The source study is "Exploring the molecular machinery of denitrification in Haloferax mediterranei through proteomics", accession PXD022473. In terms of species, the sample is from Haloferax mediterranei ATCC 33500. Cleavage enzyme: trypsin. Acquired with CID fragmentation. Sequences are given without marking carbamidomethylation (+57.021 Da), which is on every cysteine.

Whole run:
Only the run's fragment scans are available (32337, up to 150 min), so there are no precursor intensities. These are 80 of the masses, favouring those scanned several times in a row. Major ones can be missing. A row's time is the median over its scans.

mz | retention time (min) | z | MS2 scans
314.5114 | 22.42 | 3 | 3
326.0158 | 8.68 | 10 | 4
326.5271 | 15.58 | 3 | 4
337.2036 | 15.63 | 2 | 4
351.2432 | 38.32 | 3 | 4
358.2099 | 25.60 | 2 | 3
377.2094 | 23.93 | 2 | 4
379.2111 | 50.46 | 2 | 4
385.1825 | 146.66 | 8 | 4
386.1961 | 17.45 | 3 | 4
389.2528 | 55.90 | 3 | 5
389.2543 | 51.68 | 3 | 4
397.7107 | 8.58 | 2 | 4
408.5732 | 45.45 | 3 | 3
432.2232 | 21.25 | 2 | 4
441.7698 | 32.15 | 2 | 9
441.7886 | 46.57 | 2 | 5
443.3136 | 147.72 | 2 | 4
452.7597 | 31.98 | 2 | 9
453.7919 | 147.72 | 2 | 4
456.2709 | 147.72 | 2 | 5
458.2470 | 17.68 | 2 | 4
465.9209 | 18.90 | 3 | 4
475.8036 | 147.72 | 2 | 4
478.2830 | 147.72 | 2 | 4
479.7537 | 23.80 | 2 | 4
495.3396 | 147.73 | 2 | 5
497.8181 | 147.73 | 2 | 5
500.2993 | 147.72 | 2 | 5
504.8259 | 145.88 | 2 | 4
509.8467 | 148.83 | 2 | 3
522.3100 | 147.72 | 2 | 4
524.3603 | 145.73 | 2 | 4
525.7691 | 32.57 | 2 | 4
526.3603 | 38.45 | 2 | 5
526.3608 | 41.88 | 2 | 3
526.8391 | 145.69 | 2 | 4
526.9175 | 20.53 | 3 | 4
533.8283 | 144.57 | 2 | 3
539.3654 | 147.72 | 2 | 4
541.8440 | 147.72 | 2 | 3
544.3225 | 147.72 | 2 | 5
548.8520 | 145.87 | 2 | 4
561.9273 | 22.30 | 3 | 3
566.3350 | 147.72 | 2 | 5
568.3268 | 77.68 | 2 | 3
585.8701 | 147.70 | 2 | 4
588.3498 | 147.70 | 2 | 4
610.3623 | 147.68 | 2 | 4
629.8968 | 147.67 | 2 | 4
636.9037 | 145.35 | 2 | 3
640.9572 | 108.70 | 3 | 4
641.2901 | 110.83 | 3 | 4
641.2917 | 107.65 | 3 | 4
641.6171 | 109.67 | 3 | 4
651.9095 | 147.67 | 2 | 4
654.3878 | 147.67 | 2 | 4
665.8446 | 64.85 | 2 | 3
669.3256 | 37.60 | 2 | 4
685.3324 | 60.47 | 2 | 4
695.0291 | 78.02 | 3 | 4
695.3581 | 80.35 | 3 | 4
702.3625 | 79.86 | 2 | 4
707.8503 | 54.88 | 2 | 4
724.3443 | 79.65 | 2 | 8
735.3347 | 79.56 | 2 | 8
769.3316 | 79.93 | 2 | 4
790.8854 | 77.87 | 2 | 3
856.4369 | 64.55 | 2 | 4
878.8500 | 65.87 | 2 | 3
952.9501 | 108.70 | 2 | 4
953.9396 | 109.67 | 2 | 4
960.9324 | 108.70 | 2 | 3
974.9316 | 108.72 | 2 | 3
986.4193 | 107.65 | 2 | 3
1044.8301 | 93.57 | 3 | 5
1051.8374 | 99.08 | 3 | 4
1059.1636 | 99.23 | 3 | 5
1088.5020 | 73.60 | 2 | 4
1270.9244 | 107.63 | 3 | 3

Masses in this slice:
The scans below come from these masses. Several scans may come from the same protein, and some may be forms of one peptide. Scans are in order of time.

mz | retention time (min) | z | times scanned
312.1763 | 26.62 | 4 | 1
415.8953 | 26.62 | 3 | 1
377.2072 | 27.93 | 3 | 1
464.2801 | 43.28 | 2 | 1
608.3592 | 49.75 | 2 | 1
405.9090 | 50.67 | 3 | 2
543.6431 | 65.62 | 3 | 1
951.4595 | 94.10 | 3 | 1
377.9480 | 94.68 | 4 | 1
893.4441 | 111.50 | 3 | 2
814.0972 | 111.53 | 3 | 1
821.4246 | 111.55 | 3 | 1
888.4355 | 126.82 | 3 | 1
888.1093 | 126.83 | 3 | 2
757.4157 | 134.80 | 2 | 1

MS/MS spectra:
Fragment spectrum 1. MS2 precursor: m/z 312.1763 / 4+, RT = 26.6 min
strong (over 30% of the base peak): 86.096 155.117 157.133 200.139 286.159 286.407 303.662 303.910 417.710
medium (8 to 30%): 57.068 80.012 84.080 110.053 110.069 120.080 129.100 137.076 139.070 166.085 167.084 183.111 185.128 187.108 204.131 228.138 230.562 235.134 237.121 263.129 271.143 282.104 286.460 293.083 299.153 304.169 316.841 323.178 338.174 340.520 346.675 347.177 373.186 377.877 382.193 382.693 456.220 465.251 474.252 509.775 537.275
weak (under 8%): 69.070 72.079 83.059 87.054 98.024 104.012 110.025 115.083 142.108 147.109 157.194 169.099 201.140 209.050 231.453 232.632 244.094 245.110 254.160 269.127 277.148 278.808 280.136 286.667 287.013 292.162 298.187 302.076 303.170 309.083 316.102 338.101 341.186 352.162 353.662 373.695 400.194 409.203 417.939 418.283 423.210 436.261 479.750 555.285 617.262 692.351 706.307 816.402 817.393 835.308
Rank 1: NIAIAAHVDHGK (confidence 0.90)
Fragment ions: 147.109 [y1] | 204.131 [y2] | 341.186 [y3] | 456.220 [y4] | 555.285 [y5] | 692.351 [y6] | 346.675 [y6(2+)] | 231.453 [y6(3+)] | 382.193 [y7(2+)] | 417.710 [y8(2+)] | 278.808 [y8(3+)] | 474.252 [y9(2+)] | 509.775 [y10(2+)] | 377.877 [y11(3+)] | 228.138 [b2] | 187.108 [y2-NH3] | 323.178 [y3-H2O] | 537.275 [y5-H2O] | 373.186 [y7-H2O(2+)] | 816.402 [y8-H2O] | 817.393 [y8-NH3] | 409.203 [y8-NH3(2+)] | 465.251 [y9-H2O(2+)] | 87.054 [a1] | 200.139 [a2] | 352.162 [int HVD] | 72.079 [imm. V] | 84.080 [imm. K-NH3] | 86.096 [imm. L/I] | 110.069 [imm. H] | 201.140 [a2 isotope]

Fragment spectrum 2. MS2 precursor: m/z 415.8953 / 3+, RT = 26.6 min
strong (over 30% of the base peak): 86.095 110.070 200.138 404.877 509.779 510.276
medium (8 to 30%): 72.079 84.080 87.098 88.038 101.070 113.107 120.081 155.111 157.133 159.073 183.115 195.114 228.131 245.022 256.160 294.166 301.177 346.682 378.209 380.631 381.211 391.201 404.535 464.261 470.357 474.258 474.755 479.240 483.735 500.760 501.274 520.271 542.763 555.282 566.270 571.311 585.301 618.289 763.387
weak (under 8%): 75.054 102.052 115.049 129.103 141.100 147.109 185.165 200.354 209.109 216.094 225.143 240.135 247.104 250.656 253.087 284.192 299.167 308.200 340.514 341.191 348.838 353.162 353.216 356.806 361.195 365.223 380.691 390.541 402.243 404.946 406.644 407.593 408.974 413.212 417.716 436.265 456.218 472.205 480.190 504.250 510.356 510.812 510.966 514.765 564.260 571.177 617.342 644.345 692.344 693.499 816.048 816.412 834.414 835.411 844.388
Same neutral mass as scan 1, at another charge and at about the same time. Shared peaks include that scan's y3, y4, y5, y6, y6(2+), y8(2+), y9(2+) and y10(2+).
Rank 1: NIAIAAHVDHGK (confidence 0.99)
Fragment ions: 341.191 [y3] | 456.218 [y4] | 555.282 [y5] | 692.344 [y6] | 346.682 [y6(2+)] | 763.387 [y7] | 834.414 [y8] | 417.716 [y8(2+)] | 474.258 [y9(2+)] | 509.779 [y10(2+)] | 228.131 [b2] | 299.167 [b3] | 816.412 [y8-H2O] | 200.138 [a2] | 72.079 [imm. V] | 84.080 [imm. K-NH3] | 86.095 [imm. L/I] | 88.038 [imm. D] | 110.070 [imm. H] | 87.098 [imm. L/I isotope] | 510.276 [y10(2+) isotope]

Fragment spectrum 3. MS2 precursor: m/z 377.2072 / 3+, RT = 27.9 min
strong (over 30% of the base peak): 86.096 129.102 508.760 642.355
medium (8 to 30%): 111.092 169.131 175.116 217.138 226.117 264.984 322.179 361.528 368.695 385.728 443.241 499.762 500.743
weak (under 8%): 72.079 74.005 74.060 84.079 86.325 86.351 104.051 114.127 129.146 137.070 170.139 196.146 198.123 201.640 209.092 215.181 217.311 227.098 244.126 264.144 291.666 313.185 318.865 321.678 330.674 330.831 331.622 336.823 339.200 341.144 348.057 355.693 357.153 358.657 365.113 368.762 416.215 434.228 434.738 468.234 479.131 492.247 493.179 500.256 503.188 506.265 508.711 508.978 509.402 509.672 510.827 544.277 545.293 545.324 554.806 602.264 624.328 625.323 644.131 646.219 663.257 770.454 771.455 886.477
Rank 1: LMDKPEQIR (confidence 0.99)
Fragment ions: 175.116 [y1] | 545.293 [y4] | 642.355 [y5] | 321.678 [y5(2+)] | 770.454 [y6] | 385.728 [y6(2+)] | 443.241 [y7(2+)] | 508.760 [y8(2+)] | 264.144 [y4-H2O(2+)] | 625.323 [y5-NH3] | 499.762 [y8-H2O(2+)] | 217.138 [a2] | 244.126 [int DK] | 84.079 [imm. K-NH3] | 86.096 [imm. L/I] | 104.051 [imm. M]

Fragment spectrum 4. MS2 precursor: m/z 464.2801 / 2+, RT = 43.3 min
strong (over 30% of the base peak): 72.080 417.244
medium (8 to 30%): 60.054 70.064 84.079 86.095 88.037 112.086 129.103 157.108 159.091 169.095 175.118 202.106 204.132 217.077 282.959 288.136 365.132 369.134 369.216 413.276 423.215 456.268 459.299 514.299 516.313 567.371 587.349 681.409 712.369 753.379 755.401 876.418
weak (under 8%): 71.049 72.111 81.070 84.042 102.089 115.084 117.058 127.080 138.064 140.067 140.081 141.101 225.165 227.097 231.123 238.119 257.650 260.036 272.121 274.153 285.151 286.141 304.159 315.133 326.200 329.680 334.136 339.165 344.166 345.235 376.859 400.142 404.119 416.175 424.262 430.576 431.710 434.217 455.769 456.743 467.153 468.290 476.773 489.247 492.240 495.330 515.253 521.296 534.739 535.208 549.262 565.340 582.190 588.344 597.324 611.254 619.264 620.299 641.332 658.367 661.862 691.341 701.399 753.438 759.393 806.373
Rank 1: RIPTVWR (confidence 0.85)
Fragment ions: 175.118 [y1] | 658.367 [y5] | 468.290 [b4] | 567.371 [b5] | 753.438 [b6] | 157.108 [y1-H2O] | 344.166 [y2-NH3] | 641.332 [y5-NH3] | 455.769 [precursor-NH3(2+)] | 70.064 [imm. P] | 72.080 [imm. V] | 86.095 [imm. L/I] | 112.086 [imm. R-NH3] | 159.091 [imm. W]

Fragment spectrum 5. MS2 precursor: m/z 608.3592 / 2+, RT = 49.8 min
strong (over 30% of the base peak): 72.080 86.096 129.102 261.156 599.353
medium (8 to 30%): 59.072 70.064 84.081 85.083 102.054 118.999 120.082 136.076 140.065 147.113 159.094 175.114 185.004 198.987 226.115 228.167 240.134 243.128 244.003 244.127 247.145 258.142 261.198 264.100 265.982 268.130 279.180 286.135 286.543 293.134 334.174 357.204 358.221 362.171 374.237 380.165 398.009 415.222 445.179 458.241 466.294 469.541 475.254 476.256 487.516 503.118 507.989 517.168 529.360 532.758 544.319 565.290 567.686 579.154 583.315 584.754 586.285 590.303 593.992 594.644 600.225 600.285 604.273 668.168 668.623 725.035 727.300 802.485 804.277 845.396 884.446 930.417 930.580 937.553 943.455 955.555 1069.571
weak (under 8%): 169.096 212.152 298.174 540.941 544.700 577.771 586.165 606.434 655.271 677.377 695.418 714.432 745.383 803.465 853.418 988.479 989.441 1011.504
Rank 1: EGVKPALFINK (confidence 0.99)
Fragment ions: 147.113 [y1] | 261.156 [y2] | 374.237 [y3] | 802.485 [y7] | 930.580 [y8] | 286.135 [b3] | 695.418 [b7] | 955.555 [b9] | 129.102 [y1-H2O] | 244.127 [y2-NH3] | 268.130 [b3-H2O] | 247.145 [b5-H2O(2+)] | 565.290 [b6-NH3] | 937.553 [b9-H2O] | 102.054 [a1] | 258.142 [a3] | 599.353 [precursor-H2O(2+)] | 70.064 [imm. P] | 72.080 [imm. V] | 84.081 [imm. K-NH3] | 86.096 [imm. L/I] | 120.082 [imm. F]

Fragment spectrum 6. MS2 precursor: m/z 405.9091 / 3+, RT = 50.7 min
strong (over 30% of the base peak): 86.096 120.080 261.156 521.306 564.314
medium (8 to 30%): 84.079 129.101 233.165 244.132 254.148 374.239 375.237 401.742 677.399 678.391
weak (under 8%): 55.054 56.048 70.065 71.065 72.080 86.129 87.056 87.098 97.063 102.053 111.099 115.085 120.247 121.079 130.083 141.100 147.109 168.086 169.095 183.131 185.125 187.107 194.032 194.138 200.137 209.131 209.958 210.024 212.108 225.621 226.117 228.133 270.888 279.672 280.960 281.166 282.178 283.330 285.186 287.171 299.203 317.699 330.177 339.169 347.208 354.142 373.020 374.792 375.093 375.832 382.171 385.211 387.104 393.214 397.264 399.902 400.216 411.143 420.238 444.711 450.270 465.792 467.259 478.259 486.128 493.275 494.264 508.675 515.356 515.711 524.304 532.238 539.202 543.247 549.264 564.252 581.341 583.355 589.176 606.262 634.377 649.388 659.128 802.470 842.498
Same neutral mass as scan 5, at another charge. The peaks in common include scan 5's y2, y3 and y7.
Rank 1: EGVKPALFINK (confidence 0.99)
Fragment ions: 261.156 [y2] | 374.239 [y3] | 521.306 [y4] | 317.699 [y5(2+)] | 802.470 [y7] | 401.742 [y7(2+)] | 465.792 [y8(2+)] | 129.101 [y1-H2O] | 244.132 [y2-NH3] | 493.275 [b5-H2O] | 494.264 [b5-NH3] | 564.314 [b6-H2O] | 677.399 [b7-H2O] | 102.053 [a1] | 399.902 [precursor-H2O(3+)] | 200.137 [int IN-CO] | 228.133 [int IN] | 70.065 [imm. P] | 72.080 [imm. V] | 86.096 [imm. L/I] | 87.056 [imm. N] | 120.080 [imm. F] | 87.098 [imm. L/I isotope]

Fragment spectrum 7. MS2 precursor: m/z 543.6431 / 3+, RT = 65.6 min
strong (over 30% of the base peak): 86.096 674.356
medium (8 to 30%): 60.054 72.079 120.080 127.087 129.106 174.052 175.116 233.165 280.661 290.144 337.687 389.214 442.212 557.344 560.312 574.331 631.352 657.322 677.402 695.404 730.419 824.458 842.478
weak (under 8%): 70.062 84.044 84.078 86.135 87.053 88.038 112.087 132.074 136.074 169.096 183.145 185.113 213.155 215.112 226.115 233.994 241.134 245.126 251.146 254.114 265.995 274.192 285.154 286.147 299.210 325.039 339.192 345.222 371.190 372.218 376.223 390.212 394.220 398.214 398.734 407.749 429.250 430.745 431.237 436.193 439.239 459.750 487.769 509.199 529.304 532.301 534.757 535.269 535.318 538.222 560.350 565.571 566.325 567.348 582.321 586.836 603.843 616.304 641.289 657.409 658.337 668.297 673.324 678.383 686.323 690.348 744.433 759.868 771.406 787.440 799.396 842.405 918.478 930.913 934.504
Relative to scan 6, the neutral mass is about 413.20 Da heavier. Shifted by that mass: scan 6's y2 to 674.356 (y5 here), y3 to 787.440 (y6 here), y4 to 934.504 (y7 here).
Rank 1: EGVKPALFINK(+43.01)VDR (confidence 0.90)
Fragment ions: 175.116 [y1] | 290.144 [y2] | 389.214 [y3] | 560.312 [y4] | 280.661 [y4(2+)] | 674.356 [y5] | 337.687 [y5(2+)] | 787.440 [y6] | 394.220 [y6(2+)] | 934.504 [y7] | 582.321 [b6] | 695.404 [b7] | 842.478 [b8] | 657.322 [y5-NH3] | 677.402 [b7-H2O] | 678.383 [b7-NH3] | 824.458 [b8-H2O] | 169.096 [int PA] | 286.147 [int NK(+43.01)] | 429.250 [int PALF] | 70.062 [imm. P] | 72.079 [imm. V] | 84.044 [imm. E-H2O] | 86.096 [imm. L/I] | 88.038 [imm. D] | 112.087 [imm. R-NH3] | 120.080 [imm. F]

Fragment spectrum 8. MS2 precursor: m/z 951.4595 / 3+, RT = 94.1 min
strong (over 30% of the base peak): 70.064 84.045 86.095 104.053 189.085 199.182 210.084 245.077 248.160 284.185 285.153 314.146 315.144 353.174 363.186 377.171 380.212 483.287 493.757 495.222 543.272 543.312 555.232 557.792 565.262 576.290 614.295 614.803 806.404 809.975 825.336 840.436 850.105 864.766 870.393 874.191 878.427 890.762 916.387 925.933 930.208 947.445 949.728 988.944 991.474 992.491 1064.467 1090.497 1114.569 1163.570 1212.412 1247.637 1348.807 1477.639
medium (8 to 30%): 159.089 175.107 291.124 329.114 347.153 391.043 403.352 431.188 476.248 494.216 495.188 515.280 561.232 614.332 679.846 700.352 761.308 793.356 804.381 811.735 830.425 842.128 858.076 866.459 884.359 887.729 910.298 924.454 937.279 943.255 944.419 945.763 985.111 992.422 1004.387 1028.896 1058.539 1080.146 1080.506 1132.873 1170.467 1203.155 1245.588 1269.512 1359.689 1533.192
Rank 1: TTLSDNLLAGAGMISDETAGQQLAMDTK (confidence 0.90)
Fragment ions: 248.160 [y2] | 363.186 [y3] | 565.262 [y5] | 806.404 [y7] | 991.474 [y9] | 1163.570 [y11] | 804.381 [y15(2+)] | 1114.569 [b12] | 1477.639 [y14-NH3] | 988.944 [y20-H2O(2+)] | 840.436 [b8-H2O] | 175.107 [a2] | 84.045 [imm. E-H2O] | 86.095 [imm. L/I] | 104.053 [imm. M]

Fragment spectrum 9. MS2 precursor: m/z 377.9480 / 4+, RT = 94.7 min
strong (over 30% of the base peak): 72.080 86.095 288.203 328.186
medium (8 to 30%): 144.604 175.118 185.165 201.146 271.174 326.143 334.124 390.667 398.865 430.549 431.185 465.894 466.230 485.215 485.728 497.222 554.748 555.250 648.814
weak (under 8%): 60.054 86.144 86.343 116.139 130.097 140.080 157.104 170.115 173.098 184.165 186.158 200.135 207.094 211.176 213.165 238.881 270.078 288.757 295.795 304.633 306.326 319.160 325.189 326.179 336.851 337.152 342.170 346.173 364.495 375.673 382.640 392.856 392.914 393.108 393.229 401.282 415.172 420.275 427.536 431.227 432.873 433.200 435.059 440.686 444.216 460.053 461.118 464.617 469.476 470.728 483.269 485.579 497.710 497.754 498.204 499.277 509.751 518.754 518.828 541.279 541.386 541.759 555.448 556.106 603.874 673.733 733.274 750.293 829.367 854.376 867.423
Rank 1: LVDVISDVNDLIR + a potassium ion in place of a proton (+37.956 Da) (site open) (confidence 0.90)
Fragment ions: 175.118 [y1] | 288.203 [y2] | 144.604 [y2(2+)] | 401.282 [y3] | 201.146 [y3(2+)] | 485.215 [y8(2+)] | 541.759 [y9(2+)] | 648.814 [y11(2+)] | 328.186 [b3] | 271.174 [y2-NH3] | 433.200 [y7-NH3(2+)] | 185.165 [a2] | 72.080 [imm. V] | 86.095 [imm. L/I]

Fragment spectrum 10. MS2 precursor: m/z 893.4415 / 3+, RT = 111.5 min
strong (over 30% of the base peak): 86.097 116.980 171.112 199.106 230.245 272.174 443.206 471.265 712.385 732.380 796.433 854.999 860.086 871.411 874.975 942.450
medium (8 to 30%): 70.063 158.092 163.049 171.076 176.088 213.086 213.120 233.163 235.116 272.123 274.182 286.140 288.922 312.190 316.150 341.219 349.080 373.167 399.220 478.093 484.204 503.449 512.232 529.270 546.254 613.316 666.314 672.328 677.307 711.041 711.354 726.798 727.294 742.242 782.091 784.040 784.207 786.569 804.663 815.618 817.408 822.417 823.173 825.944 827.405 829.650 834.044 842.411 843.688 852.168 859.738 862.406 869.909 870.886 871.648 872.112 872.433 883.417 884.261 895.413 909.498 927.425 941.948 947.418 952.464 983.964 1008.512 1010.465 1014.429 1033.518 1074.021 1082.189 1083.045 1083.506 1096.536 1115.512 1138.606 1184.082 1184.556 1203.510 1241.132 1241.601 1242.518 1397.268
Rank 1: TPLSDVVLDM(+15.99)VAEHFPDPLDAQPR (confidence 0.99)
Fragment ions: 272.174 [y2] | 471.265 [y4] | 796.433 [y7] | 1008.512 [y9] | 711.354 [y12(2+)] | 869.909 [y15(2+)] | 927.425 [y16(2+)] | 983.964 [y17(2+)] | 1033.518 [y18(2+)] | 1083.045 [y19(2+)] | 1184.082 [y21(2+)] | 827.405 [y22(3+)] | 199.106 [b2] | 312.190 [b3] | 399.220 [b4] | 613.316 [b6] | 712.385 [b7] | 941.948 [b17(2+)] | 158.092 [y1-NH3] | 1074.021 [y19-H2O(2+)] | 171.112 [a2] | 872.112 [precursor-CH4SO(3+)] | 316.150 [int LSD] | 70.063 [imm. P] | 86.097 [imm. L/I] | 942.450 [b17(2+) isotope]

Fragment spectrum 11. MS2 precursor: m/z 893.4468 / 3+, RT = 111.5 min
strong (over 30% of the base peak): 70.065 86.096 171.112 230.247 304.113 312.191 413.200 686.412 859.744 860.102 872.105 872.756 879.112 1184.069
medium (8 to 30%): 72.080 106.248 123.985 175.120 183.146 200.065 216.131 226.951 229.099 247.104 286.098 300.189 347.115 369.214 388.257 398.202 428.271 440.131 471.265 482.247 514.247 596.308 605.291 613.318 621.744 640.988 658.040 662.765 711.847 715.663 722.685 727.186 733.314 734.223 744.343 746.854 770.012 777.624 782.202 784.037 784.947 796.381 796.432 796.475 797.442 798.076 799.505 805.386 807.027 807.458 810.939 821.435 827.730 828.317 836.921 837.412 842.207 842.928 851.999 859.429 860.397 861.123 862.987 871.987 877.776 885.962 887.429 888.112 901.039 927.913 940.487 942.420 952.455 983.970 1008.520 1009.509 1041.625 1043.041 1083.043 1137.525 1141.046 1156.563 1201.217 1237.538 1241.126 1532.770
The same precursor as scan 10 and at about the same time. Shared peaks include scan 10's b3, b6, y4, y7, y9, y17(2+), y19(2+) and y21(2+).
Rank 1: TPLSDVVLDM(+15.99)VAEHFPDPLDAQPR (confidence 0.90)
Fragment ions: 175.120 [y1] | 471.265 [y4] | 796.432 [y7] | 1008.520 [y9] | 746.854 [y13(2+)] | 796.381 [y14(2+)] | 983.970 [y17(2+)] | 1083.043 [y19(2+)] | 1184.069 [y21(2+)] | 312.191 [b3] | 514.247 [b5] | 613.318 [b6] | 940.487 [b9] | 807.458 [b8-H2O] | 171.112 [a2] | 872.105 [precursor-CH4SO(3+)] | 887.429 [precursor-H2O(3+)] | 413.200 [int PLSD] | 70.065 [imm. P] | 72.080 [imm. V] | 86.096 [imm. L/I]

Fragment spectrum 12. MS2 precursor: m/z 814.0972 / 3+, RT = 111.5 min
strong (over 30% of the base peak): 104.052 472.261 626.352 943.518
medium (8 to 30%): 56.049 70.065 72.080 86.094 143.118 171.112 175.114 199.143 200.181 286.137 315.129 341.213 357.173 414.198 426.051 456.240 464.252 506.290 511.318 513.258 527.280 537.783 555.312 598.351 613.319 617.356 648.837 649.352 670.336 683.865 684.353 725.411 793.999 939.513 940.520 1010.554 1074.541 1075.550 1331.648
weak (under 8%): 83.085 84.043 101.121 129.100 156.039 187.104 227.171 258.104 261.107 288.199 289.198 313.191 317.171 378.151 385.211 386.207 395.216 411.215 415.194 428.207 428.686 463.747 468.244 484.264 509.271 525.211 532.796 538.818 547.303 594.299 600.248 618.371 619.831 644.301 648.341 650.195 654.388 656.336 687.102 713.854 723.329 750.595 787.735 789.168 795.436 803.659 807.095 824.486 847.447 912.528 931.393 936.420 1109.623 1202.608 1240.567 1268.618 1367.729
Rank 1: AVDGALVVVDAVEGAMPQTETVLR (confidence 0.99)
Fragment ions: 288.199 [y2] | 617.356 [y5] | 943.518 [y8] | 472.261 [y8(2+)] | 1074.541 [y9] | 537.783 [y9(2+)] | 1202.608 [y11] | 1331.648 [y12] | 171.112 [b2] | 286.137 [b3] | 414.198 [b5] | 527.280 [b6] | 626.352 [b7] | 725.411 [b8] | 824.486 [b9] | 939.513 [b10] | 1010.554 [b11] | 1109.623 [b12] | 463.747 [y8-NH3(2+)] | 509.271 [b6-H2O] | 143.118 [a2] | 598.351 [a7] | 199.143 [int VV] | 357.173 [int DGAL] | 70.065 [imm. P] | 72.080 [imm. V] | 84.043 [imm. E-H2O] | 86.094 [imm. L/I] | 104.052 [imm. M] | 940.520 [b10 isotope] | 1075.550 [y9 isotope]

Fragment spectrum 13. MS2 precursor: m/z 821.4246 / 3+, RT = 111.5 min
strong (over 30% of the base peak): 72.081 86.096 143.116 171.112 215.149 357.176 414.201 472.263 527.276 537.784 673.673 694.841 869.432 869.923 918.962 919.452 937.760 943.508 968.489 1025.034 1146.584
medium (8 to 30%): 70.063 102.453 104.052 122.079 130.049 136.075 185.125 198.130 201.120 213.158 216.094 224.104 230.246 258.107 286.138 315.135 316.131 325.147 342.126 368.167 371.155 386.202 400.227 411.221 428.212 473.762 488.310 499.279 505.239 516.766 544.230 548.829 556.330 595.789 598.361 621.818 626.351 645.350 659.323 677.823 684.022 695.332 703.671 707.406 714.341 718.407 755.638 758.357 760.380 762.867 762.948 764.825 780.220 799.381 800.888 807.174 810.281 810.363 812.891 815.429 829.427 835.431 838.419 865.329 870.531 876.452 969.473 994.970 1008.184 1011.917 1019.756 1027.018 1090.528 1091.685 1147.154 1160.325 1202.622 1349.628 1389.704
Rank 1: AVDGALVVVDAVEGAMPQTETVLR with a sodium ion in place of a proton (+21.982 Da); the site is not settled (confidence 0.40)
Fragment ions: 488.310 [y4] | 718.407 [y6] | 943.508 [y8] | 472.263 [y8(2+)] | 537.784 [y9(2+)] | 1202.622 [y11] | 869.432 [y16(2+)] | 918.962 [y17(2+)] | 968.489 [y18(2+)] | 1025.034 [y19(2+)] | 1146.584 [y22(2+)] | 171.112 [b2] | 286.138 [b3] | 414.201 [b5] | 527.276 [b6] | 626.351 [b7] | 829.427 [y7-NH3] | 325.147 [b4-H2O] | 707.406 [b8-H2O] | 143.116 [a2] | 386.202 [a5] | 815.429 [precursor-H2O(3+)] | 213.158 [int LV] | 258.107 [int EGA] | 357.176 [int DGAL] | 70.063 [imm. P] | 72.081 [imm. V] | 86.096 [imm. L/I] | 104.052 [imm. M]

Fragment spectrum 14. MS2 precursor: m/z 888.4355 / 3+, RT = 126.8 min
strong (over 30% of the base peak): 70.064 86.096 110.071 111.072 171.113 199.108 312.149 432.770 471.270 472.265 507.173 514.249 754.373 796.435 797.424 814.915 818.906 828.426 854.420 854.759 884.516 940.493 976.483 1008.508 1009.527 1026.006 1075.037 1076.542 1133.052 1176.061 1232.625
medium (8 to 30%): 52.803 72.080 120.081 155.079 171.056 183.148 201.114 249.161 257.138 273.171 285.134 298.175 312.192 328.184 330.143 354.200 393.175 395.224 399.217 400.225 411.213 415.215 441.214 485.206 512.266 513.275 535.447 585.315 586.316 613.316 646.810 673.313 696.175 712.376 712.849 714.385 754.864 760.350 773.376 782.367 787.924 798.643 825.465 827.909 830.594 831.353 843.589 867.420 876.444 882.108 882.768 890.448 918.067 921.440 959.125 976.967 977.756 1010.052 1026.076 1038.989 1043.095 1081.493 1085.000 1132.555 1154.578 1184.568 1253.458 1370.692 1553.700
Rank 1: TPLSDVVLDMVAEHFPDPLDAQPR at M+1 (confidence 0.90)
Fragment ions: 400.225 [y3] | 471.270 [y4] | 796.435 [y7] | 1008.508 [y9] | 646.810 [y11(2+)] | 1075.037 [y19(2+)] | 1132.555 [y20(2+)] | 1176.061 [y21(2+)] | 1232.625 [y22(2+)] | 199.108 [b2] | 312.192 [b3] | 399.217 [b4] | 514.249 [b5] | 613.316 [b6] | 712.376 [b7] | 825.465 [b8] | 940.493 [b9] | 1370.692 [b13] | 754.373 [b14(2+)] | 827.909 [b15(2+)] | 876.444 [b16(2+)] | 285.134 [y5-NH3(2+)] | 818.906 [b15-H2O(2+)] | 867.420 [b16-H2O(2+)] | 171.113 [a2] | 882.108 [precursor-H2O(3+)] | 298.175 [int PLS] | 328.184 [int VLD] | 415.215 [int LSDV] | 70.064 [imm. P] | 72.080 [imm. V] | 86.096 [imm. L/I] | 110.071 [imm. H] | 120.081 [imm. F] | 1133.052 [y20(2+) isotope]

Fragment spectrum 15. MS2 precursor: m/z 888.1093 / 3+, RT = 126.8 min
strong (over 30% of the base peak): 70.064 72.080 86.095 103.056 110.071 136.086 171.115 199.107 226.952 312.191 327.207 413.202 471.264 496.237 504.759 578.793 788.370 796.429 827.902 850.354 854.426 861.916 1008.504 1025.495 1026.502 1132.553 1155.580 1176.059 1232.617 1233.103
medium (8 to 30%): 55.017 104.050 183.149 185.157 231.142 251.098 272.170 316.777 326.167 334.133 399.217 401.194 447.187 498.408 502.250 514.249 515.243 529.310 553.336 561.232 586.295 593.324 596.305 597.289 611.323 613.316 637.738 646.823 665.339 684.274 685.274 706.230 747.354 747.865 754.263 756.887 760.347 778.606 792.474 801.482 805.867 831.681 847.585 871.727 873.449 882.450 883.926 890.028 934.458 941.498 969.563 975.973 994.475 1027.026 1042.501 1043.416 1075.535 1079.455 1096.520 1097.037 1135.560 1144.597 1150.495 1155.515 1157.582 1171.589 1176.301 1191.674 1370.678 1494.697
Compared with scan 10, the neutral mass is about 16.00 Da lighter. Shared peaks include that scan's b2, b3, b4, b6, y2, y4, y7 and y9. Moved by the same mass, divided by the ion's charge: that scan's y15(2+) to 861.916, y17(2+) to 975.973, y21(2+) to 1176.059.
Rank 1: TPLSDVVLDMVAEHFPDPLDAQPR (confidence 0.99)
Fragment ions: 272.170 [y2] | 471.264 [y4] | 586.295 [y5] | 796.429 [y7] | 1008.504 [y9] | 504.759 [y9(2+)] | 1155.580 [y10] | 646.823 [y11(2+)] | 861.916 [y15(2+)] | 975.973 [y17(2+)] | 1025.495 [y18(2+)] | 1132.553 [y20(2+)] | 1176.059 [y21(2+)] | 1232.617 [y22(2+)] | 854.426 [y23(3+)] | 199.107 [b2] | 312.191 [b3] | 399.217 [b4] | 514.249 [b5] | 613.316 [b6] | 1370.678 [b13] | 827.902 [b15(2+)] | 1096.520 [b20(2+)] | 496.237 [b5-H2O] | 171.115 [a2] | 882.450 [precursor-NH3(3+)] | 326.167 [int DPL] | 413.202 [int PLSD] | 70.064 [imm. P] | 72.080 [imm. V] | 86.095 [imm. L/I] | 110.071 [imm. H]

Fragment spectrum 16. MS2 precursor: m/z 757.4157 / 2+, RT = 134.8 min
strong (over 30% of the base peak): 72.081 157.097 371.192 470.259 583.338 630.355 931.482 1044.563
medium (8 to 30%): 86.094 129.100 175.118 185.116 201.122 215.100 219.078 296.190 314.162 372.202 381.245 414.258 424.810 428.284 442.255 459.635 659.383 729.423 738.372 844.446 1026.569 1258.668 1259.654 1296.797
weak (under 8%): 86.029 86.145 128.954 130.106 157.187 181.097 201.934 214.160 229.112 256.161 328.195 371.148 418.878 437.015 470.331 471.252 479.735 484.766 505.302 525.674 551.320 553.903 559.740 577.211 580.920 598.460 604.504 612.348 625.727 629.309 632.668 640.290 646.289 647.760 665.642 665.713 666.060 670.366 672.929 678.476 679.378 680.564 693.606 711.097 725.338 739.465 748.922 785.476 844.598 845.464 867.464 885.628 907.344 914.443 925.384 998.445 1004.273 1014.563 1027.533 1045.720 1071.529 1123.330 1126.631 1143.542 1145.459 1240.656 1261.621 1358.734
Rank 1: (+43.01)-LVDVISDVNDLIR (confidence 0.90)
Fragment ions: 175.118 [y1] | 630.355 [y5] | 729.423 [y6] | 844.446 [y7] | 931.482 [y8] | 1044.563 [y9] | 1258.668 [y11] | 679.378 [y12(2+)] | 157.097 [b1] | 256.161 [b2] | 371.192 [b3] | 470.259 [b4] | 583.338 [b5] | 670.366 [b6] | 612.348 [y5-H2O] | 914.443 [y8-NH3] | 1026.569 [y9-H2O] | 1027.533 [y9-NH3] | 1240.656 [y11-H2O] | 201.122 [int IS] | 215.100 [int VD] | 72.081 [imm. V] | 86.094 [imm. L/I]

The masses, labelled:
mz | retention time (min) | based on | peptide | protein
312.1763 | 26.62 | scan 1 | NIAIAAHVDHGK | tef2
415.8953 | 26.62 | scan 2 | NIAIAAHVDHGK | tef2
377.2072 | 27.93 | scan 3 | LMDKPEQIR | tef2
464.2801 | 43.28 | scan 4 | RIPTVWR | tef2
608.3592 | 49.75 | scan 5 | EGVKPALFINK | tef2
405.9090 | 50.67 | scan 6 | EGVKPALFINK | tef2
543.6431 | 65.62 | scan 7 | EGVKPALFINK(+43.01)VDR | tef2
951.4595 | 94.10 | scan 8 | TTLSDNLLAGAGMISDETAGQQLAMDTK | tef2
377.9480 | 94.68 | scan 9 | LVDVISDVNDLIR plus a potassium ion in place of a proton (+37.956 Da), site not determined | tef2
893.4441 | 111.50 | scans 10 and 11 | TPLSDVVLDM(+15.99)VAEHFPDPLDAQPR | tef2
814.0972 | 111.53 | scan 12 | AVDGALVVVDAVEGAMPQTETVLR | tef2
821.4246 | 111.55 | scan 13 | AVDGALVVVDAVEGAMPQTETVLR with a sodium ion in place of a proton (+21.982 Da) (unlocalised) (only a guess) | tef2, if the peptide is right
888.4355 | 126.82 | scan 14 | TPLSDVVLDMVAEHFPDPLDAQPR at M+1 | tef2
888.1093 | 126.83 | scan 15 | TPLSDVVLDMVAEHFPDPLDAQPR | tef2
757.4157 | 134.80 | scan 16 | (+43.01)-LVDVISDVNDLIR | tef2

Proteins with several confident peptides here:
- Scans 1, 2, 3, 4, 5, 6, 7, 8, 9, 10, 11, 12, 14, 15 and 16: 9 peptides of Elongation factor 2 (tef2, I3R1H0). These scans cover residues 14-62, 111-134, 139-152, 168-180 and 241-271 of its 727 residues. Scan 13 may belong here too.